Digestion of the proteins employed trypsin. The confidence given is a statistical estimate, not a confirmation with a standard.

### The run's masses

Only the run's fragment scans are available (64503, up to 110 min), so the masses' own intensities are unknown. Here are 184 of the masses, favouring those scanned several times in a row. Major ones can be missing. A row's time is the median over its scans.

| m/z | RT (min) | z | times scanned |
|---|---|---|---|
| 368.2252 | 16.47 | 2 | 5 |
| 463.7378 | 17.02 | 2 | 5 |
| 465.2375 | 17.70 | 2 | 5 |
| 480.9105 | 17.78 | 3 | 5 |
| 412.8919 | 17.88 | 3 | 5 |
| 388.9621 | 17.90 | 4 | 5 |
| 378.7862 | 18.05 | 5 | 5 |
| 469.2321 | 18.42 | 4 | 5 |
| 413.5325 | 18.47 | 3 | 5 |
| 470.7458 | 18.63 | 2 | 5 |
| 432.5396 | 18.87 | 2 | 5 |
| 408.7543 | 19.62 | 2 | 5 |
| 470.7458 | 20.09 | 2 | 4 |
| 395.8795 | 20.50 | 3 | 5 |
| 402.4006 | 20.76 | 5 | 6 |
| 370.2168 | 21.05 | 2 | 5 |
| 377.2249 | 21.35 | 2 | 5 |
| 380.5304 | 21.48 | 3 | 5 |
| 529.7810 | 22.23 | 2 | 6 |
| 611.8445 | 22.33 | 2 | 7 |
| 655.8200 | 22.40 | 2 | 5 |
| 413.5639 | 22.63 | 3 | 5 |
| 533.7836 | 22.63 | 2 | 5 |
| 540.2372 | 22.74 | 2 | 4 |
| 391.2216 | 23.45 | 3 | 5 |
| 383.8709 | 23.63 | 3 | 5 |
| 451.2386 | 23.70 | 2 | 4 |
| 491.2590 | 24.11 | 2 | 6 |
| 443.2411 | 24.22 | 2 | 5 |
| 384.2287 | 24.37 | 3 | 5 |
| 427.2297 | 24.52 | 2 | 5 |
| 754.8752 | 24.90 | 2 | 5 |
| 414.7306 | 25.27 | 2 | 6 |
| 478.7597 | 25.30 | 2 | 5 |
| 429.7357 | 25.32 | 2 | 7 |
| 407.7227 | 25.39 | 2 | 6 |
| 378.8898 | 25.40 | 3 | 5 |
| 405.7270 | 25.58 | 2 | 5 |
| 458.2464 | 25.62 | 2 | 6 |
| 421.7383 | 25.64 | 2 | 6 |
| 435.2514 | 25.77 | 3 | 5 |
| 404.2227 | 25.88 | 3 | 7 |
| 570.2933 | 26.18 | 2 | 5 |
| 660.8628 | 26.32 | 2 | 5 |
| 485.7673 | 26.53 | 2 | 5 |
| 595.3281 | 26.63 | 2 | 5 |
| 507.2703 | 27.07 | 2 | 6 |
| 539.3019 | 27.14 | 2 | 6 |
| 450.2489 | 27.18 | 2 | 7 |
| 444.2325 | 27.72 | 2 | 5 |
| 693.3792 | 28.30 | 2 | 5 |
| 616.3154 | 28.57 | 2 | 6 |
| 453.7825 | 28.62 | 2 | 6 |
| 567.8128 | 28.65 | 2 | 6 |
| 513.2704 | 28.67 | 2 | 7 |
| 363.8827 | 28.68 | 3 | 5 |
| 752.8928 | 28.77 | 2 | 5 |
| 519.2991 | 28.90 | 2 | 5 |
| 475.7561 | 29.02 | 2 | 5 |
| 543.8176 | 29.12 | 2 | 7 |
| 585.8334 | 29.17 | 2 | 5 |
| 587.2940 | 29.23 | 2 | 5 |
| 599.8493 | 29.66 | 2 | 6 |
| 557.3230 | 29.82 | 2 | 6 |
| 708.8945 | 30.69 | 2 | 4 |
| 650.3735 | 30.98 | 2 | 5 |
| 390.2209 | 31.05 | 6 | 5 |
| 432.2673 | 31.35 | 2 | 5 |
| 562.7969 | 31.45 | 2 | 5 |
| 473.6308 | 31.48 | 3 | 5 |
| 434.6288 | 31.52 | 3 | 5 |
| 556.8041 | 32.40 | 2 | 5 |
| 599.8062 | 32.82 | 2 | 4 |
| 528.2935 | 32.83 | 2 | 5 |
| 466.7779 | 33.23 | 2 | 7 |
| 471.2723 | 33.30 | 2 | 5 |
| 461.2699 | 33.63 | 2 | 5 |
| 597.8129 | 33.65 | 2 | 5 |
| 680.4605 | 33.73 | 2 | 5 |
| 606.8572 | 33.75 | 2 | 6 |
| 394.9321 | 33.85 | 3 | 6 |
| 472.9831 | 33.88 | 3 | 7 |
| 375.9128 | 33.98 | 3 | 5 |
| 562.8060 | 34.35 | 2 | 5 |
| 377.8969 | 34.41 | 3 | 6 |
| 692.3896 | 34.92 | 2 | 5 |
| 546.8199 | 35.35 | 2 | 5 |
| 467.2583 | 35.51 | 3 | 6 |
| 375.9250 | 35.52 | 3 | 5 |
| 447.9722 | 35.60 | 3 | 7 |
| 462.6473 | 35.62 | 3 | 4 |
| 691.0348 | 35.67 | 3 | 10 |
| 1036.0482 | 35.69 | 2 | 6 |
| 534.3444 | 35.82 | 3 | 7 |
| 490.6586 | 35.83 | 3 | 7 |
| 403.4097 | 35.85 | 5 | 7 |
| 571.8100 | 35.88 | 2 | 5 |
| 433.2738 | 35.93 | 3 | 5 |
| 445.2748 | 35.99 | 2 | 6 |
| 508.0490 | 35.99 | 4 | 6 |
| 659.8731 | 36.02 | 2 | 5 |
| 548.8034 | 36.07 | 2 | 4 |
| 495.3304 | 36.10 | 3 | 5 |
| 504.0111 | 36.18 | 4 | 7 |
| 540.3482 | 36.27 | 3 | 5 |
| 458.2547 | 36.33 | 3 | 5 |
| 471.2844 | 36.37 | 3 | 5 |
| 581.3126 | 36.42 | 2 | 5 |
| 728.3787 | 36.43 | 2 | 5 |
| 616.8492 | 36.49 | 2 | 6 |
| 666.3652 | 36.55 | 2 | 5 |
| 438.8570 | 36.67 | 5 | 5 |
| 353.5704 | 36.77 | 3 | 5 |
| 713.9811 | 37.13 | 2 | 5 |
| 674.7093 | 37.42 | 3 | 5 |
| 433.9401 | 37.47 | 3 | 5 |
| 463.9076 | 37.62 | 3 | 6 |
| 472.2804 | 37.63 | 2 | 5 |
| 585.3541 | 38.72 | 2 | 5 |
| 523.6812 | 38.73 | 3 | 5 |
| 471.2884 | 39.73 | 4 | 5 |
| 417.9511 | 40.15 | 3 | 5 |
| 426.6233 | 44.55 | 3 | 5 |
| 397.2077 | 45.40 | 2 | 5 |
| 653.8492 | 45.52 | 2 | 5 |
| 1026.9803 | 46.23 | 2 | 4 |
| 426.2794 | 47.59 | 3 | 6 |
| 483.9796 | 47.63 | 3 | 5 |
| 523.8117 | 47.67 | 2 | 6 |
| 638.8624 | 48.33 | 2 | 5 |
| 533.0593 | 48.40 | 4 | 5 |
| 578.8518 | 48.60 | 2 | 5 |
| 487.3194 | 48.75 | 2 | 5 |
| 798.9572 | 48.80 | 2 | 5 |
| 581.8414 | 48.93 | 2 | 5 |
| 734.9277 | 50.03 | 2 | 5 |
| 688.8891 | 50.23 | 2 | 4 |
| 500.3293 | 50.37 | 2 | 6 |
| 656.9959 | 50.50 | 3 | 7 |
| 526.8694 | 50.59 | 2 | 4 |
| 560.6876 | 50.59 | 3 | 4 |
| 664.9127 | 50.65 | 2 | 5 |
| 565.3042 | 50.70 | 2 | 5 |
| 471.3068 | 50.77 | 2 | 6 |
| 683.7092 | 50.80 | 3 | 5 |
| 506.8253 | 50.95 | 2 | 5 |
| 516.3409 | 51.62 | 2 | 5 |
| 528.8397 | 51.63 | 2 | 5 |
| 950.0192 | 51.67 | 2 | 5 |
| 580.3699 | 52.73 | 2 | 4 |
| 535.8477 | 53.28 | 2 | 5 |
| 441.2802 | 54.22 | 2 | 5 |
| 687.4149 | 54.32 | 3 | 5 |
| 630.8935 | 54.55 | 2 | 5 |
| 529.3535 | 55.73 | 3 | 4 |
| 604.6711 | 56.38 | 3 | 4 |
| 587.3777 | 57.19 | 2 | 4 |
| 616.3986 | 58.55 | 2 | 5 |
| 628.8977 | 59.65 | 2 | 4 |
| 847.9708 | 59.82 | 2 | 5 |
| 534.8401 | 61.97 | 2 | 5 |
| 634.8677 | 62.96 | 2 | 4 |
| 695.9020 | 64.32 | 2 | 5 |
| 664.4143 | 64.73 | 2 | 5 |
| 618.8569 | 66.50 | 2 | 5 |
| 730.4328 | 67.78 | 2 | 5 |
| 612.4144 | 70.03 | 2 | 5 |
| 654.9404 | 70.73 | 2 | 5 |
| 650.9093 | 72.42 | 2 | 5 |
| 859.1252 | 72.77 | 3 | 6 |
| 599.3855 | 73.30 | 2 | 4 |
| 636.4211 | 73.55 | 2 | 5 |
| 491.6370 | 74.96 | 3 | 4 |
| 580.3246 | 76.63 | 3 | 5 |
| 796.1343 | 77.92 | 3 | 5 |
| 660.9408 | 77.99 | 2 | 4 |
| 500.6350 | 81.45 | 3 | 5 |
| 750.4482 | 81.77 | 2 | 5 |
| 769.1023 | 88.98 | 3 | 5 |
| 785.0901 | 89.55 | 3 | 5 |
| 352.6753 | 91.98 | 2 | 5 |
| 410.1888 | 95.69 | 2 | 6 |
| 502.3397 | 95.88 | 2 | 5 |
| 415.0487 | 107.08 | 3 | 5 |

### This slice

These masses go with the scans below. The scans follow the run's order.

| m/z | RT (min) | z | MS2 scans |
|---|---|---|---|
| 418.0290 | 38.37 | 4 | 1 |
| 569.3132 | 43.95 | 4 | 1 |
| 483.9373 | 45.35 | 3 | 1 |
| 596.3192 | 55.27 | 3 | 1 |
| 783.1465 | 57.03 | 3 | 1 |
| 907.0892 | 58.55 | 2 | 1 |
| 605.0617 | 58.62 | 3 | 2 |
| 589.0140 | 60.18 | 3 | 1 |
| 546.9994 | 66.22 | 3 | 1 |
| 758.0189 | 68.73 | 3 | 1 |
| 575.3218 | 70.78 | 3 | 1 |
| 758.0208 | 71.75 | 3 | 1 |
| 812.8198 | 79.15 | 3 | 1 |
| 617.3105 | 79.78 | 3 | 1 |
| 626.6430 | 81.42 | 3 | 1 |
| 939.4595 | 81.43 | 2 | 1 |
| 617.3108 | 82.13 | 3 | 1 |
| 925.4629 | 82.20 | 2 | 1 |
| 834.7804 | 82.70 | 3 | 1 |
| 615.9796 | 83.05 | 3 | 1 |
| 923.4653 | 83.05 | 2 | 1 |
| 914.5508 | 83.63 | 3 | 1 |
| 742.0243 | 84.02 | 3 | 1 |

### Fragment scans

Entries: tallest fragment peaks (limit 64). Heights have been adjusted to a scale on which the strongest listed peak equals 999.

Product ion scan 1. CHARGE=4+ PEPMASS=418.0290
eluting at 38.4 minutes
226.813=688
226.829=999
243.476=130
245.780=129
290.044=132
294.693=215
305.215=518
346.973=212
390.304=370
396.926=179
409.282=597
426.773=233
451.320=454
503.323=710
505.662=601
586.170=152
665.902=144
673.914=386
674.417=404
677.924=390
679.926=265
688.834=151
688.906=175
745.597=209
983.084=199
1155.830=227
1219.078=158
Identified fragments: none
Possible sequences: unknown

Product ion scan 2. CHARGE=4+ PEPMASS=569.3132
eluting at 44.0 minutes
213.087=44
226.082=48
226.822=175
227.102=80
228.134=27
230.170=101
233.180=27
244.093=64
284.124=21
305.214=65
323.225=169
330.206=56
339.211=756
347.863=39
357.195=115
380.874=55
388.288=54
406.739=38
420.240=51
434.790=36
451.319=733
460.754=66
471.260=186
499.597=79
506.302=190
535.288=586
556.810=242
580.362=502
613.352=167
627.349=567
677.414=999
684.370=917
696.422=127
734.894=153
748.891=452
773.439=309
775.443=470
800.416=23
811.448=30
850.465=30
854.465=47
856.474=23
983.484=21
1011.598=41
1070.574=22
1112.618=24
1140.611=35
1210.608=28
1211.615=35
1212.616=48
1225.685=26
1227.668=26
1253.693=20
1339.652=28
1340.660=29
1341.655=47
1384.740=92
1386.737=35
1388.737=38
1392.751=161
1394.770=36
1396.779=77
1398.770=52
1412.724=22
Identified fragments:
int(NE-H2O) 226.082
int(PE) 227.102
int(LN) 228.134
int(NE) 244.093
cleaved tag 305.214
y3-H2O²⁺ 330.206
y3²⁺ 339.211
b6³⁺ 357.195
b7³⁺ 380.874
b4²⁺ 406.739
b1 420.240
y1 451.319
b5²⁺ 471.260
b10³⁺ 499.597
b6²⁺ 535.288
y2 580.362
b8²⁺ 627.349
y3 677.414
b9²⁺ 684.370
b10²⁺ 748.891
a7 1112.618
b7 1140.611
b8 1253.693
Possible sequences: {"[TMTpro]-DRHVEQALNETPEK[TMTpro]": "high, 99%"}

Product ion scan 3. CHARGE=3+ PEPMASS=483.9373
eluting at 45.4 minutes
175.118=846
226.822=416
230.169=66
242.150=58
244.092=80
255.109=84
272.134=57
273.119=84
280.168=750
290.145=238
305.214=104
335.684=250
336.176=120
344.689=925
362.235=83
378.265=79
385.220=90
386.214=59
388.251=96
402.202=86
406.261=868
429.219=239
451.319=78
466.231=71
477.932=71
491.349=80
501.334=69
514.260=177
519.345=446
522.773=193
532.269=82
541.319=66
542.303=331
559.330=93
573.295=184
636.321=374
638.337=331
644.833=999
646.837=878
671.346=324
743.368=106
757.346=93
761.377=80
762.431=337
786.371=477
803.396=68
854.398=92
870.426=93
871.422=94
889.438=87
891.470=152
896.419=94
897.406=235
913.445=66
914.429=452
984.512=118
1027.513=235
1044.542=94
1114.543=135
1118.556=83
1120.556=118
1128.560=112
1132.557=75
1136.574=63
Identified fragments:
y1 175.118
int(IQ) 242.150
int(QD) 244.092
y2-H2O 272.134
y2-NH3 273.119
y4²⁺ 280.168
y2 290.145
cleaved tag 305.214
y5-H2O²⁺ 335.684
y5-NH3²⁺ 336.176
y5²⁺ 344.689
a1 378.265
int(LRD) 385.220
y6²⁺ 402.202
b1 406.261
y3-NH3 429.219
y7²⁺ 466.231
prec-H2O³⁺ 477.932
a2 491.349
b2-H2O 501.334
y8-NH3²⁺ 514.260
b2 519.345
y8²⁺ 522.773
y4-H2O 541.319
y4-NH3 542.303
y4 559.330
y5-NH3 671.346
b4 762.431
y6-NH3 786.371
y6 803.396
b5 891.470
y7-H2O 913.445
y7-NH3 914.429
y8-NH3 1027.513
y8 1044.542
Possible sequences: {"[TMTpro]-TIQDELRDR": "high, 99%"}

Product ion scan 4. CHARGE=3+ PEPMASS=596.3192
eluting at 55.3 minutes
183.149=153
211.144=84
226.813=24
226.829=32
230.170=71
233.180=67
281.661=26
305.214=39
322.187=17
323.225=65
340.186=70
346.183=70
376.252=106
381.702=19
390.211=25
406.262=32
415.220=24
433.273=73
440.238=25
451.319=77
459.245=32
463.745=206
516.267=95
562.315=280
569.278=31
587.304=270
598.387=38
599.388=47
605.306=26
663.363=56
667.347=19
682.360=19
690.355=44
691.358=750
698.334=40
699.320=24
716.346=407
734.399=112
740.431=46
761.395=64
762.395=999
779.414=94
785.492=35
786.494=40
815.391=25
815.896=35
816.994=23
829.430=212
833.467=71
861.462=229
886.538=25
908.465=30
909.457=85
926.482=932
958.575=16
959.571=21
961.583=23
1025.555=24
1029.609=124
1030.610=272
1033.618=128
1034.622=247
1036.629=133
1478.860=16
Identified fragments:
int(PL-CO) 183.149
int(PL) 211.144
cleaved tag 305.214
y2 322.187
int(PLE) 340.186
b1 376.252
y7²⁺ 415.220
b2 433.273
y3 459.245
y8²⁺ 463.745
y4 516.267
b3 562.315
y5 587.304
int(PLEAGH) 605.306
a4 663.363
b4 691.358
y6-H2O 698.334
y6-NH3 699.320
y6 716.346
a5 734.399
b5 762.395
y7 829.430
a6 833.467
b6 861.462
y8-H2O 908.465
y8-NH3 909.457
y8 926.482
y9 1025.555
Possible sequences: {"[TMTpro]-AGEEAVPLEAGHRF": "high, 99%"}

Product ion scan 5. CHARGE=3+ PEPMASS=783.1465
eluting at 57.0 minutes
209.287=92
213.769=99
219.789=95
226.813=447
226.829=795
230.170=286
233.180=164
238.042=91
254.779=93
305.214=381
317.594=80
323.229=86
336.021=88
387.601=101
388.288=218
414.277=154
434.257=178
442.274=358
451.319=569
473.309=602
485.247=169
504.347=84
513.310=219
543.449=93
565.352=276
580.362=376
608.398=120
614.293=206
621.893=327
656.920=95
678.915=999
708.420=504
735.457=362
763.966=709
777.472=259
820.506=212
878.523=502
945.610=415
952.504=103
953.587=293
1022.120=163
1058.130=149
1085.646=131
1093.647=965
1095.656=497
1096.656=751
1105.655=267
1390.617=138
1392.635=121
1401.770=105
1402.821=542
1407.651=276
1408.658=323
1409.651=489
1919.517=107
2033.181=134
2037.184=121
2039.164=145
Identified fragments:
cleaved tag 305.214
a1 414.277
b1 442.274
y1 451.319
b3²⁺ 473.309
int(AK[TMTpro]) 504.347
b2 513.310
b5²⁺ 565.352
y2 580.362
b6²⁺ 621.893
b7²⁺ 678.915
y3 708.420
b8²⁺ 735.457
b9²⁺ 763.966
prec-NH3³⁺ 777.472
b10²⁺ 820.506
y5 878.523
b3 945.610
y12²⁺ 953.587
y7 1105.655
y10 1402.821
Possible sequences: {"[TMTpro]-HAK[TMTpro]PSINIGIQEK[TMTpro]": "high, 99%"}

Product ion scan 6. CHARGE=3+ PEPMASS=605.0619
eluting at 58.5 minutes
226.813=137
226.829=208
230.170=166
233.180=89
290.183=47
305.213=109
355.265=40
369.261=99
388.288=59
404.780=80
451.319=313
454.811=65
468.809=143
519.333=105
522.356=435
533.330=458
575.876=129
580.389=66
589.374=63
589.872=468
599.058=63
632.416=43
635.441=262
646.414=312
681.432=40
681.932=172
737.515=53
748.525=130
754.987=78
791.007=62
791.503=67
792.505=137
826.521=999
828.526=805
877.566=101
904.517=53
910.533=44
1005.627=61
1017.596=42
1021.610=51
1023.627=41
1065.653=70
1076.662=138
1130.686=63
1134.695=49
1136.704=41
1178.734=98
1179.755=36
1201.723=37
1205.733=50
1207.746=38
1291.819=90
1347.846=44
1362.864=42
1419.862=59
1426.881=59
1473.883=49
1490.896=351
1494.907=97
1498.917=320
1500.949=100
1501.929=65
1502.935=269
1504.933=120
Identified fragments:
cleaved tag 305.213
b1²⁺ 369.261
b2²⁺ 404.780
y1 451.319
b3²⁺ 468.809
y2 522.356
b4²⁺ 533.330
b5²⁺ 589.872
prec-H2O³⁺ 599.058
y3 635.441
b6²⁺ 646.414
b7²⁺ 681.932
b1 737.515
y4 748.525
y5 877.566
y6 1005.627
b4 1065.653
y7 1076.662
b5 1178.734
b6 1291.819
b7 1362.864
Possible sequences: {"[TMTpro]-K[TMTpro]AQELLAK[TMTpro]": "high, 99%"}

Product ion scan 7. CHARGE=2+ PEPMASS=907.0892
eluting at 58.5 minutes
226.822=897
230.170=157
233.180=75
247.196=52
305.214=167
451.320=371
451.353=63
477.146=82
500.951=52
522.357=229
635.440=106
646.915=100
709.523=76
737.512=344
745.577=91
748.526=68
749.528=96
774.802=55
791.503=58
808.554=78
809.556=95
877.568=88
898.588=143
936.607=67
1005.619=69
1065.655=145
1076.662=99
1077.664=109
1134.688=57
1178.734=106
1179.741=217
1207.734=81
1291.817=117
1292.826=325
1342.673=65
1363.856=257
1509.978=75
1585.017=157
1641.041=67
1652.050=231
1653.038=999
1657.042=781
The same neutral mass as scan 6, at another charge and at about the same time. Recurring here: scan 6's b6, y1, y2, y3, y4, y5, y6 and y7.
Identified fragments:
cleaved tag 305.214
y1 451.320
y2 522.357
y3 635.440
a1 709.523
b1 737.512
y4 748.526
b2 808.554
y5 877.568
b3 936.607
y6 1005.619
b4 1065.655
y7 1076.662
y7 isotope 1077.664
b5 1178.734
b6 1291.817
Possible sequences: {"[TMTpro]-K[TMTpro]AQELLAK[TMTpro]": "high, 99%"}

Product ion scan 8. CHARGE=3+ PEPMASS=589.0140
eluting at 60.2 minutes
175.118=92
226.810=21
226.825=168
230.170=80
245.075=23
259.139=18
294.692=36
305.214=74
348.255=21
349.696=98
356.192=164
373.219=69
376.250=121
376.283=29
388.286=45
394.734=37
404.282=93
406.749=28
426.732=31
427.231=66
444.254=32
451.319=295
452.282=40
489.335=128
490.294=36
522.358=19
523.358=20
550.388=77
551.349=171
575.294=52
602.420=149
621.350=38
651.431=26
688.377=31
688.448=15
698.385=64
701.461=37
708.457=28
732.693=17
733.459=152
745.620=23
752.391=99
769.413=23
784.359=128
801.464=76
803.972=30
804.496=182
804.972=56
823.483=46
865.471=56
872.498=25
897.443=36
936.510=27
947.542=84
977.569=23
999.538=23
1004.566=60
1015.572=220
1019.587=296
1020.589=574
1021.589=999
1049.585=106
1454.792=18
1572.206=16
Identified fragments:
y2²⁺ 294.692
cleaved tag 305.214
a1 348.255
b1 376.250
y4-NH3²⁺ 406.749
y1 451.319
b4 621.350
y3 701.461
b5 752.391
b6 865.471
b7 936.510
Possible sequences: {"[TMTpro]-ASGTMLAQLHK[TMTpro]": "fairly high, 90%"}
Probably co-isolated: [TMTpro]-ALIMAPTR/2 at m/z 588.86, with y1 175.118, y3 373.219, y4 444.254, b2 489.335, y5 575.294, b3 602.420, y6 688.377, b4 733.459, y7 801.464, b5 804.496

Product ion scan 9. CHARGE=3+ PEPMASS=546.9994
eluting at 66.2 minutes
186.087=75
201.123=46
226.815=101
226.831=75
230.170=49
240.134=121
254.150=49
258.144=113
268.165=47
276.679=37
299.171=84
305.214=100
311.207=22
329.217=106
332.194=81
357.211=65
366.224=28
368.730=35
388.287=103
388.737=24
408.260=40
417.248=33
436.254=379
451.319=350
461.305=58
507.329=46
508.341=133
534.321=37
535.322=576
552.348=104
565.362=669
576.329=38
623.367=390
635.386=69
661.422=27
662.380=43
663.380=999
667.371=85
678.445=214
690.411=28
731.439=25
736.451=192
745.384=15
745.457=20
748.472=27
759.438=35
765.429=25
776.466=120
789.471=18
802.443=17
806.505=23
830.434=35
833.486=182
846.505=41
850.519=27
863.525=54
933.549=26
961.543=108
Identified fragments:
int(GQ) 186.087
int(QIG) 299.171
cleaved tag 305.214
a1 408.260
b1 436.254
y1 451.319
a2 507.329
b2 535.322
y2 565.362
a3 635.386
y3-NH3 661.422
b3 663.380
y3 678.445
a4 748.472
b4-NH3 759.438
b4 776.466
y4-NH3 789.471
y4 806.505
b5 833.486
y5-NH3 846.505
y5 863.525
a6 933.549
b6 961.543
Possible sequences: {"[TMTpro]-MVQIGQINK[TMTpro]": "high, 99%"}

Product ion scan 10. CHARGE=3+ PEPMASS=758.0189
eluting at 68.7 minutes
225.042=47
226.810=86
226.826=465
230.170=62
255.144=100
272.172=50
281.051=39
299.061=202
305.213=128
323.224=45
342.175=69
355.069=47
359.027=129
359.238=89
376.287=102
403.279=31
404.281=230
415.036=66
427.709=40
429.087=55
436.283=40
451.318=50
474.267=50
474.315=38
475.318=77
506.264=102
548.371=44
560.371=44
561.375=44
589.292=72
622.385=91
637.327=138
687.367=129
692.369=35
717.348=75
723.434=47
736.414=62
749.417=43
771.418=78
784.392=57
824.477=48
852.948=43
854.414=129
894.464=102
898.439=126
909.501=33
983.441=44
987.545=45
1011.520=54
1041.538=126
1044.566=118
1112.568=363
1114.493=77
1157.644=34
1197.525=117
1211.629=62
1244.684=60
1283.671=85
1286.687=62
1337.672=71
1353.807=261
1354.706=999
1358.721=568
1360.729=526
Identified fragments:
cleaved tag 305.213
y3 359.238
y7²⁺ 427.709
y4 474.267
y5 589.292
b2 637.327
y6 717.348
b3 784.392
y7 854.414
b4 898.439
y8 983.441
b5 1011.520
y9 1114.493
y10-CH4SO 1197.525
Possible sequences: {"[TMTpro]-NW[Dioxidation]FNLM[Oxidation]MEHQDDLAR": "very low, 35%", "none of these": "medium, 65%"}

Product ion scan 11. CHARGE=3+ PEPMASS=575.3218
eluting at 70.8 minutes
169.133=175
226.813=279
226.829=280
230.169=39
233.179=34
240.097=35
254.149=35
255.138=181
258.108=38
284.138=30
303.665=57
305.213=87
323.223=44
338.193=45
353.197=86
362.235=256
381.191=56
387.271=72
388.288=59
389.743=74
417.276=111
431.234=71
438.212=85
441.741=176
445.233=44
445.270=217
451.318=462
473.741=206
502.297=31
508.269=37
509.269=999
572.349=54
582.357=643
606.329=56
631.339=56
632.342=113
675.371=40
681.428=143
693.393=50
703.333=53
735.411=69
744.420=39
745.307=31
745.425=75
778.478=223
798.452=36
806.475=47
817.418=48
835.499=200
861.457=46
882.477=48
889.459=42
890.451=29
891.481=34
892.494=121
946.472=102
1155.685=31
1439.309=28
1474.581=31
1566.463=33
Identified fragments:
int(GPV) 254.149
int(PW) 284.138
cleaved tag 305.213
b1 362.235
int(PPW) 381.191
y4²⁺ 389.743
int(PPWG) 438.212
b2-CH4SO 445.270
y1 451.318
b2 509.269
y2 582.357
y3 681.428
y4 778.478
y5 835.499
a5 861.457
b6-CH4SO 882.477
b5 889.459
b6 946.472
Possible sequences: {"[TMTpro]-GM[Oxidation]PPWGPVMK[TMTpro]": "high, 99%"}

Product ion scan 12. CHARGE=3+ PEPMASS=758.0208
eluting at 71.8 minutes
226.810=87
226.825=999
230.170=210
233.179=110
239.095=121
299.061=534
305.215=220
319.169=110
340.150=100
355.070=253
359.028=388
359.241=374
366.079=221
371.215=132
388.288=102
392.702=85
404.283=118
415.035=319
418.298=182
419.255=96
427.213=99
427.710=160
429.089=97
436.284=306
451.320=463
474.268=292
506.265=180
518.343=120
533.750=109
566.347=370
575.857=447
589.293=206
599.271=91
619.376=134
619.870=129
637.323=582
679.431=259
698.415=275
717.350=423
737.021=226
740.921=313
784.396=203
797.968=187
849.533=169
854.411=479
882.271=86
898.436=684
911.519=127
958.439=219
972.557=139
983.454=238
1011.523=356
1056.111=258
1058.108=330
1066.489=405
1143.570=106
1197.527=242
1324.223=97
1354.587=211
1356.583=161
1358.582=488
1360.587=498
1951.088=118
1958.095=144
Identified fragments:
cleaved tag 305.215
y3 359.241
b1 419.255
y7²⁺ 427.710
y4 474.268
y5 589.293
b2 637.323
y6 717.350
b3 784.396
y7 854.411
b4 898.436
y8 983.454
b5 1011.523
y9-CH4SO 1066.489
y10-CH4SO 1197.527
Possible sequences: {"[TMTpro]-NW[Dioxidation]FNLMM[Oxidation]EHQDDLAR": "low, 45%", "[TMTpro]-NW[Dioxidation]FNLM[Oxidation]MEHQDDLAR": "low, 40%"}
The fragments leave the site open.

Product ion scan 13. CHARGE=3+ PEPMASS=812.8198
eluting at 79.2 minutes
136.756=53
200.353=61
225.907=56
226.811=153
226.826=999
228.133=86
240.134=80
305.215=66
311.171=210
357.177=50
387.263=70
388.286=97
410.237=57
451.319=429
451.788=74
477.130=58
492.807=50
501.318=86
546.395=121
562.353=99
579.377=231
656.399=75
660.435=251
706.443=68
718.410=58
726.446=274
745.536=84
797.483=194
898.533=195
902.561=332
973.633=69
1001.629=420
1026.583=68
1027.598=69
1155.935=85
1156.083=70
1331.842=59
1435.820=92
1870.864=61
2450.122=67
Identified fragments:
int(LN) 228.133
int(PAA) 240.134
cleaved tag 305.215
int(PAAA) 311.171
int(NIE) 357.177
b4²⁺ 387.263
int(PAAAV) 410.237
y1 451.319
b5²⁺ 451.788
b6-NH3²⁺ 492.807
b6²⁺ 501.318
b2 546.395
y2-NH3 562.353
y2 579.377
b10²⁺ 656.399
b3 660.435
y11²⁺ 718.410
y3 726.446
y4 797.483
y5 898.533
b5 902.561
a6 973.633
b6 1001.629
y6 1026.583
y11 1435.820
Possible sequences: {"K[TMTpro]LNIEVPAAAVQTAFQK[TMTpro]": "fairly high, 85%", "[TMTpro]-KLNIEVPAAAVQTAFQK[TMTpro]": "very low, 10%"}
The fragments leave the site open.

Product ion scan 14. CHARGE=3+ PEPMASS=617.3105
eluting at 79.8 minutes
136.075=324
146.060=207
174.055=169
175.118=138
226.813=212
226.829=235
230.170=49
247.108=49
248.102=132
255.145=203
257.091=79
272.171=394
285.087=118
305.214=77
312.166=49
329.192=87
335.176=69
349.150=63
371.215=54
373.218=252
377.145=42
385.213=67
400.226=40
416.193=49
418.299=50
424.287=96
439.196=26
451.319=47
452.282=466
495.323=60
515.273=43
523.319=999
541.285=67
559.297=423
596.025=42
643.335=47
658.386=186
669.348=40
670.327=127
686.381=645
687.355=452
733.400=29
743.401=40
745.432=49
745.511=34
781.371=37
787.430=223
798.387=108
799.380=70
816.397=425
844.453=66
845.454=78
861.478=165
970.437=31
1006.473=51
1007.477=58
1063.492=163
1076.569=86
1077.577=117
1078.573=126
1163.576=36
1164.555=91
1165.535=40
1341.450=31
Identified fragments:
imm Y 136.075
y1 175.118
int(GW[Trp->Kynurenin]) 248.102
y2-NH3 255.145
y2 272.171
cleaved tag 305.214
y5-H2O²⁺ 335.176
int(TGW[Trp->Kynurenin]) 349.150
y3 373.218
int(GW[Trp->Kynurenin]E) 377.145
int(QWT) 416.193
a1 424.287
b1 452.282
a2 495.323
b2 523.319
y4-H2O 541.285
y4 559.297
a3 658.386
y5-H2O 669.348
y5-NH3 670.327
b3 686.381
y5 687.355
b4 787.430
y6-H2O 798.387
y6 816.397
b5 844.453
y7 1006.473
y7 isotope 1007.477
y8 1063.492
b7 1163.576
Possible sequences: {"[TMTpro]-FAYTGW[Trp->Kynurenin]EQWTPR": "fairly high, 90%"}

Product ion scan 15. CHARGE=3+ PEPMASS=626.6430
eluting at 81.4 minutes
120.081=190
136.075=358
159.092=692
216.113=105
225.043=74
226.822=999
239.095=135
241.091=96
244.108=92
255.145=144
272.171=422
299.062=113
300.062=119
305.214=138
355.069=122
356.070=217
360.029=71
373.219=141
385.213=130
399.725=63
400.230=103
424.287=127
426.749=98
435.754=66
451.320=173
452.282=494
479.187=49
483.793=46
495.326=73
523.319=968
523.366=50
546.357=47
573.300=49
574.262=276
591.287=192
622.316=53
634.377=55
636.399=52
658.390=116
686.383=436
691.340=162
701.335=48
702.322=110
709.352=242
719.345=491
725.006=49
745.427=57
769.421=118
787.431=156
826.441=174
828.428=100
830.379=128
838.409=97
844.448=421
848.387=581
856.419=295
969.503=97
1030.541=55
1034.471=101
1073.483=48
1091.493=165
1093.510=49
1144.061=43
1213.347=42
Compared with scan 14, this peptide measures about 28.00 Da heavier. Shared peaks include that scan's b1, b2, b3, b4, b5, y2 and y3. Shifted by that mass: that scan's y7 to 1034.471, y8 to 1091.493.
Identified fragments:
imm F 120.081
imm Y 136.075
imm W 159.092
int(GW-CO) 216.113
int(GW) 244.108
y2-NH3 255.145
y2 272.171
cleaved tag 305.214
y3 373.219
a1 424.287
b1 452.282
a2 495.326
b2 523.319
y4-NH3 574.262
y4 591.287
a3 658.390
b3 686.383
y5-H2O 701.335
y5-NH3 702.322
y5 719.345
b4-H2O 769.421
b4 787.431
b5-H2O 826.441
y6-H2O 830.379
b5 844.448
y6 848.387
b6 1030.541
y7 1034.471
y8-H2O 1073.483
y8 1091.493
Possible sequences: {"[TMTpro]-FAYTGWEQW[Dioxidation]TPR": "fairly high, 90%"}

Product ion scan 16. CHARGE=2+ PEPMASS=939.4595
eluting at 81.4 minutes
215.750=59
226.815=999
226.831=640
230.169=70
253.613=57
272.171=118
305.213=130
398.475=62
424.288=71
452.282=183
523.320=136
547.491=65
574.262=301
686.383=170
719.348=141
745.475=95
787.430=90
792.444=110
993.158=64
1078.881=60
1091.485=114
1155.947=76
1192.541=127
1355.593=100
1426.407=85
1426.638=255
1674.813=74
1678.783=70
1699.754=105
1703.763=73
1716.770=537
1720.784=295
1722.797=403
The same neutral mass as scan 15, in a different charge state and at about the same time. Shared peaks include that scan's b1, b2, b3, b4, y2, y5 and y8.
Identified fragments:
y2 272.171
cleaved tag 305.213
a1 424.288
b1 452.282
b2 523.320
y4-NH3 574.262
b3 686.383
y5 719.348
b4 787.430
y8 1091.485
y9 1192.541
y10 1355.593
y11 1426.638
Possible sequences: {"[TMTpro]-FAYTGWEQW[Dioxidation]TPR": "fairly high, 85%", "none of these": "very low, 15%"}

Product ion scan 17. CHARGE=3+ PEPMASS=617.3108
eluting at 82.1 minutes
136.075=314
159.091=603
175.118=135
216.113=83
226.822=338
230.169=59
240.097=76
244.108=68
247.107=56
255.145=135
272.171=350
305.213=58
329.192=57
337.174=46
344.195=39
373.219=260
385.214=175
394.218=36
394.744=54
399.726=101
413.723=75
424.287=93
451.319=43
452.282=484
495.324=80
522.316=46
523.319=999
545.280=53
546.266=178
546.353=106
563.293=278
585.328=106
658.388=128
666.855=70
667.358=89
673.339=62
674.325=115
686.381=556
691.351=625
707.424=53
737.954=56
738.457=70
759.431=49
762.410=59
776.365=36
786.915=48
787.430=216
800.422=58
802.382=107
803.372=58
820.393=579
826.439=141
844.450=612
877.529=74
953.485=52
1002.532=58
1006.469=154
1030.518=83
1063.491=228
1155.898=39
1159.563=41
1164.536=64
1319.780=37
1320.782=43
Same precursor as scan 14, but 2 min later. A modification may sit on another residue here, which would move the fragments between the two sites. Recurring here: that scan's b3, b4, b5, y1, y2, y3, y7 and y8.
Identified fragments:
imm Y 136.075
imm W 159.091
y1 175.118
int(GW-CO) 216.113
int(GW) 244.108
y2-NH3 255.145
y2 272.171
cleaved tag 305.213
y5-H2O²⁺ 337.174
y3 373.219
a1 424.287
b1 452.282
a2 495.324
b2 523.319
y4-H2O 545.280
y4-NH3 546.266
y4 563.293
a3 658.388
y5-H2O 673.339
y5-NH3 674.325
b3 686.381
y5 691.351
a4 759.431
b4 787.430
y6-H2O 802.382
y6-NH3 803.372
y6 820.393
b5-H2O 826.439
b5 844.450
y7 1006.469
y8 1063.491
b7 1159.563
y9 1164.536
Possible sequences: {"[TMTpro]-FAYTGWEQW[Trp->Kynurenin]TPR": "fairly high, 90%"}

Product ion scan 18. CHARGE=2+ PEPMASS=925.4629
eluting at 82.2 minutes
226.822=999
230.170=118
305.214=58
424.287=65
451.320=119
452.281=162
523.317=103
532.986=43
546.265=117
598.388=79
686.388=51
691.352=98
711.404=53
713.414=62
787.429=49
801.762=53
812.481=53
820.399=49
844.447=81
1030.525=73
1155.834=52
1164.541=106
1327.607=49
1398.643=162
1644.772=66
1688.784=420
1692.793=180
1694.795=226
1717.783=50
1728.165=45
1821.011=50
The same neutral mass as scan 17, in a different charge state and at about the same time. The peaks in common include scan 17's b1, b2, b3, b4, b5, y5, y6 and y9.
Identified fragments:
cleaved tag 305.214
a1 424.287
b1 452.281
b2 523.317
y4-NH3 546.265
b3 686.388
y5 691.352
b4 787.429
y6 820.399
b5 844.447
b6 1030.525
y9 1164.541
y10 1327.607
y11 1398.643
Possible sequences: {"[TMTpro]-FAYTGWEQW[Trp->Kynurenin]TPR": "fairly high, 85%", "none of these": "very low, 15%"}

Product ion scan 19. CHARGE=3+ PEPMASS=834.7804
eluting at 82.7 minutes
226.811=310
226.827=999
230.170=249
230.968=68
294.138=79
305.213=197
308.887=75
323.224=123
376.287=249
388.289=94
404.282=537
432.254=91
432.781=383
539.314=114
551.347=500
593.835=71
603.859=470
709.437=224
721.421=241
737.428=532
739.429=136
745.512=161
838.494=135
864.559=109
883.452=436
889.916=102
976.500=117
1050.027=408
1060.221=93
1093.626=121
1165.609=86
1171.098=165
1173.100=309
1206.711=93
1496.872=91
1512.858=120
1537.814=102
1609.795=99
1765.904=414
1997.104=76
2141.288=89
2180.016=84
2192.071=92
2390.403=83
Identified fragments:
cleaved tag 305.213
a1 376.287
b1 404.282
y4 432.254
y5²⁺ 432.781
b2 551.347
y8²⁺ 603.859
a3 709.437
b3 737.428
y5 864.559
y13²⁺ 883.452
y14²⁺ 976.500
y15²⁺ 1050.027
y7 1093.626
y8 1206.711
y11 1537.814
y13 1765.904
Possible sequences: {"[TMTpro]-VFWPMSEDINDK[TMTpro]GLSR": "high, 99%"}

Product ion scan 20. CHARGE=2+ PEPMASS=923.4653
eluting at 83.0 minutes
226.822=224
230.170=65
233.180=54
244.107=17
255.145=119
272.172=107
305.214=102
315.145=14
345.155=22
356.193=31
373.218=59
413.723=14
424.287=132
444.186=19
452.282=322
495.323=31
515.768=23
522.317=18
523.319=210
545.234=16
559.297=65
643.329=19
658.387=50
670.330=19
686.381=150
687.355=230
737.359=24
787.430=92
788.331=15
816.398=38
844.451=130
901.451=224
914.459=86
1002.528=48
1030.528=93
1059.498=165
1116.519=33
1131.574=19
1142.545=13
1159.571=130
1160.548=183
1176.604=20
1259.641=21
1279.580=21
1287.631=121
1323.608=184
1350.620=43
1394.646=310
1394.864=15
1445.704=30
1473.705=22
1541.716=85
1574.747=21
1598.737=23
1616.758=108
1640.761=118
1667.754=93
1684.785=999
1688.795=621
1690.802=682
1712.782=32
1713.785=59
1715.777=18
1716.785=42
Relative to scan 14, this peptide measures about 3.99 Da lighter. Shared peaks include scan 14's b3, b4, b5, y2, y3, y4, y5 and y6. Shifted by that mass: that scan's b7 to 1159.571, y8 to 1059.498.
Identified fragments:
int(GW) 244.107
y2-NH3 255.145
y2 272.172
cleaved tag 305.214
int(QW) 315.145
int(TGW) 345.155
y3-NH3 356.193
y3 373.218
a1 424.287
int(WEQ) 444.186
b1 452.282
a2 495.323
b2 523.319
int(EQWT) 545.234
y4 559.297
a3 658.387
y5-NH3 670.330
b3 686.381
y5 687.355
b4 787.430
y6 816.398
b5 844.451
prec-H2O²⁺ 914.459
a6 1002.528
b6 1030.528
y8 1059.498
a7 1131.574
y9-H2O 1142.545
b7 1159.571
y9 1160.548
a8 1259.641
b8 1287.631
y10 1323.608
y11 1394.646
a9 1445.704
b9 1473.705
b10 1574.747
Possible sequences: {"[TMTpro]-FAYTGWEQWTPR": "high, 99%"}

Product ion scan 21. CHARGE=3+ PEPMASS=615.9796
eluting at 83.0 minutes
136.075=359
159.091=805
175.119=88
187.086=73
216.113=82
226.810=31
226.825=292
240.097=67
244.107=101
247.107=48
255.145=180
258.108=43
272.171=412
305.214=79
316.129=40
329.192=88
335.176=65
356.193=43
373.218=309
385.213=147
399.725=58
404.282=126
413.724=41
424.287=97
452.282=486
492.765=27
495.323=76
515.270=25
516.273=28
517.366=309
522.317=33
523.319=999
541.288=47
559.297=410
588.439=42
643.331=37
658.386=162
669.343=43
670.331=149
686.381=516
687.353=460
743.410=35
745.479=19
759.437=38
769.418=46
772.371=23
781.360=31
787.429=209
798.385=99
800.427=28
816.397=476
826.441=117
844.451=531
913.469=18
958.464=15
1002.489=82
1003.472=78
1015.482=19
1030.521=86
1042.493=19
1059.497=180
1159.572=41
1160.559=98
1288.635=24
Same neutral mass as scan 20, at another charge and at about the same time. Recurring here: that scan's b6, b7, y2, y3, y4, y5, y6 and y8.
Identified fragments:
imm Y 136.075
imm W 159.091
y1 175.119
int(GW-CO) 216.113
int(EQ-H2O) 240.097
int(GW) 244.107
y2-NH3 255.145
int(EQ) 258.108
y2 272.171
cleaved tag 305.214
int(WE) 316.129
y5-H2O²⁺ 335.176
y3-NH3 356.193
y3 373.218
a1 424.287
b1 452.282
a2 495.323
b2 523.319
y4-H2O 541.288
y4 559.297
a3 658.386
y5-H2O 669.343
y5-NH3 670.331
b3 686.381
y5 687.353
a4 759.437
b4-H2O 769.418
b4 787.429
y6-H2O 798.385
y6 816.397
b5-H2O 826.441
b5 844.451
b6 1030.521
y8 1059.497
b7 1159.572
Possible sequences: {"[TMTpro]-FAYTGWEQWTPR": "high, 99%"}

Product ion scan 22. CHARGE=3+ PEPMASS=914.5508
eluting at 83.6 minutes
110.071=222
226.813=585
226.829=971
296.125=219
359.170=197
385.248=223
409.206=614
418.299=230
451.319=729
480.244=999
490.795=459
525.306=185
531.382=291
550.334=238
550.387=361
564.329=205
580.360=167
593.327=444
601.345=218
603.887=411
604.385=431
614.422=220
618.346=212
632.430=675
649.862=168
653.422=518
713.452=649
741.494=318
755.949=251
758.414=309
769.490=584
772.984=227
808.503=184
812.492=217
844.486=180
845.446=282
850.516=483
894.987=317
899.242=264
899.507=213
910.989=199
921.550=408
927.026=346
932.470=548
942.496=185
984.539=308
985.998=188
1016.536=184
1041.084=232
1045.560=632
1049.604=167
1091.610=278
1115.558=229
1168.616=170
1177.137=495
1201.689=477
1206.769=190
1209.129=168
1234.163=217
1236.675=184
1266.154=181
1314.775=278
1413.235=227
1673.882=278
Identified fragments:
y1 451.319
y2 580.360
b5²⁺ 603.887
b5²⁺ isotope 604.385
b6²⁺ 653.422
b9²⁺ 772.984
b10²⁺ 808.503
y5 899.507
b5 1206.769
Possible sequences: {"[TMTpro]-K[TMTpro]LNIEVPAAAVQTAFQ[Deamidated]K[TMTpro]": "medium, 80%", "none of these": "very low, 20%"}

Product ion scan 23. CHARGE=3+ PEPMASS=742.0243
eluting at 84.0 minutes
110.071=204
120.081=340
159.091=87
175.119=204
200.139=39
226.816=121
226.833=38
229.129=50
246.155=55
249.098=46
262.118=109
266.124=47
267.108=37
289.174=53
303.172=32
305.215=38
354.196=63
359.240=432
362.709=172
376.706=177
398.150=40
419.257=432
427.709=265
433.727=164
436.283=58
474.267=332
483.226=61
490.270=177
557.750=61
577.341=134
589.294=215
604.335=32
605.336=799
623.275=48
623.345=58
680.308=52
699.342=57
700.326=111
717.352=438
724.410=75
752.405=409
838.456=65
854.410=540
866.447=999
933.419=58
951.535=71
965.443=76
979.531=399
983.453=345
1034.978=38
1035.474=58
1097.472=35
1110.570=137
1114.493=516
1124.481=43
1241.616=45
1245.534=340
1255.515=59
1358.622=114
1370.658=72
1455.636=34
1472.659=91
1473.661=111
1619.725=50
Identified fragments:
imm H 110.071
imm F 120.081
imm W 159.091
y1 175.119
y2-NH3 229.129
y2 246.155
int(EH-H2O) 249.098
int(FN) 262.118
int(HQ) 266.124
int(EH) 267.108
cleaved tag 305.215
y3 359.240
int(MEH) 398.150
b1 419.257
y7²⁺ 427.709
y4 474.267
y8-H2O²⁺ 483.226
y9²⁺ 557.750
a2 577.341
y5 589.294
b2 605.336
y10²⁺ 623.275
y6-H2O 699.342
y6-NH3 700.326
y6 717.352
a3 724.410
b3 752.405
a4 838.456
y7 854.410
b4 866.447
b12²⁺ 933.419
a5 951.535
y8-H2O 965.443
b5 979.531
y8 983.453
y9-NH3 1097.472
b6 1110.570
y9 1114.493
b7 1241.616
y10 1245.534
y11 1358.622
b8 1370.658
y12-NH3 1455.636
y12 1472.659
y12 isotope 1473.661
y13 1619.725
Possible sequences: {"[TMTpro]-NWFNLMMEHQDDLAR": "high, 99%"}

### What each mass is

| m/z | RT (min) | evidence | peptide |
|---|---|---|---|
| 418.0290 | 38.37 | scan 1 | unknown |
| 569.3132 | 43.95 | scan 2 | [TMTpro]-DRHVEQALNETPEK[TMTpro] |
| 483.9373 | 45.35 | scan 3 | [TMTpro]-TIQDELRDR |
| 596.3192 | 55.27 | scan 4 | [TMTpro]-AGEEAVPLEAGHRF |
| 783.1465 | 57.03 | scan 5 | [TMTpro]-HAK[TMTpro]PSINIGIQEK[TMTpro] |
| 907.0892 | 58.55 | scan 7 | [TMTpro]-K[TMTpro]AQELLAK[TMTpro] |
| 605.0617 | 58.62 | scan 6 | [TMTpro]-K[TMTpro]AQELLAK[TMTpro] |
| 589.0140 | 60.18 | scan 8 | [TMTpro]-ASGTMLAQLHK[TMTpro] |
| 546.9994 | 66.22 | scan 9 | [TMTpro]-MVQIGQINK[TMTpro] |
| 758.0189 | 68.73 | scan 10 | [TMTpro]-NW[Dioxidation]FNLM[Oxidation]MEHQDDLAR (only a guess) |
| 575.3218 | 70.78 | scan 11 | [TMTpro]-GM[Oxidation]PPWGPVMK[TMTpro] |
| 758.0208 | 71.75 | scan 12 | [TMTpro]-NW[Dioxidation]FNLMM[Oxidation]EHQDDLAR (site uncertain) |
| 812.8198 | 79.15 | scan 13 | K[TMTpro]LNIEVPAAAVQTAFQK[TMTpro] (site uncertain) |
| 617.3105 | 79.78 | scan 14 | [TMTpro]-FAYTGW[Trp->Kynurenin]EQWTPR |
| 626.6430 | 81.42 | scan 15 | [TMTpro]-FAYTGWEQW[Dioxidation]TPR |
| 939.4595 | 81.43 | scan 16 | [TMTpro]-FAYTGWEQW[Dioxidation]TPR |
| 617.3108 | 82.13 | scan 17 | [TMTpro]-FAYTGWEQW[Trp->Kynurenin]TPR |
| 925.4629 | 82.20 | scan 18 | [TMTpro]-FAYTGWEQW[Trp->Kynurenin]TPR |
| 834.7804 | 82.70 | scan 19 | [TMTpro]-VFWPMSEDINDK[TMTpro]GLSR |
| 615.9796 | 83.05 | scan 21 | [TMTpro]-FAYTGWEQWTPR |
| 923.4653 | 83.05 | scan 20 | [TMTpro]-FAYTGWEQWTPR |
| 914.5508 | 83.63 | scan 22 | [TMTpro]-K[TMTpro]LNIEVPAAAVQTAFQ[Deamidated]K[TMTpro] (uncertain) |
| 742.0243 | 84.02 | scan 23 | [TMTpro]-NWFNLMMEHQDDLAR |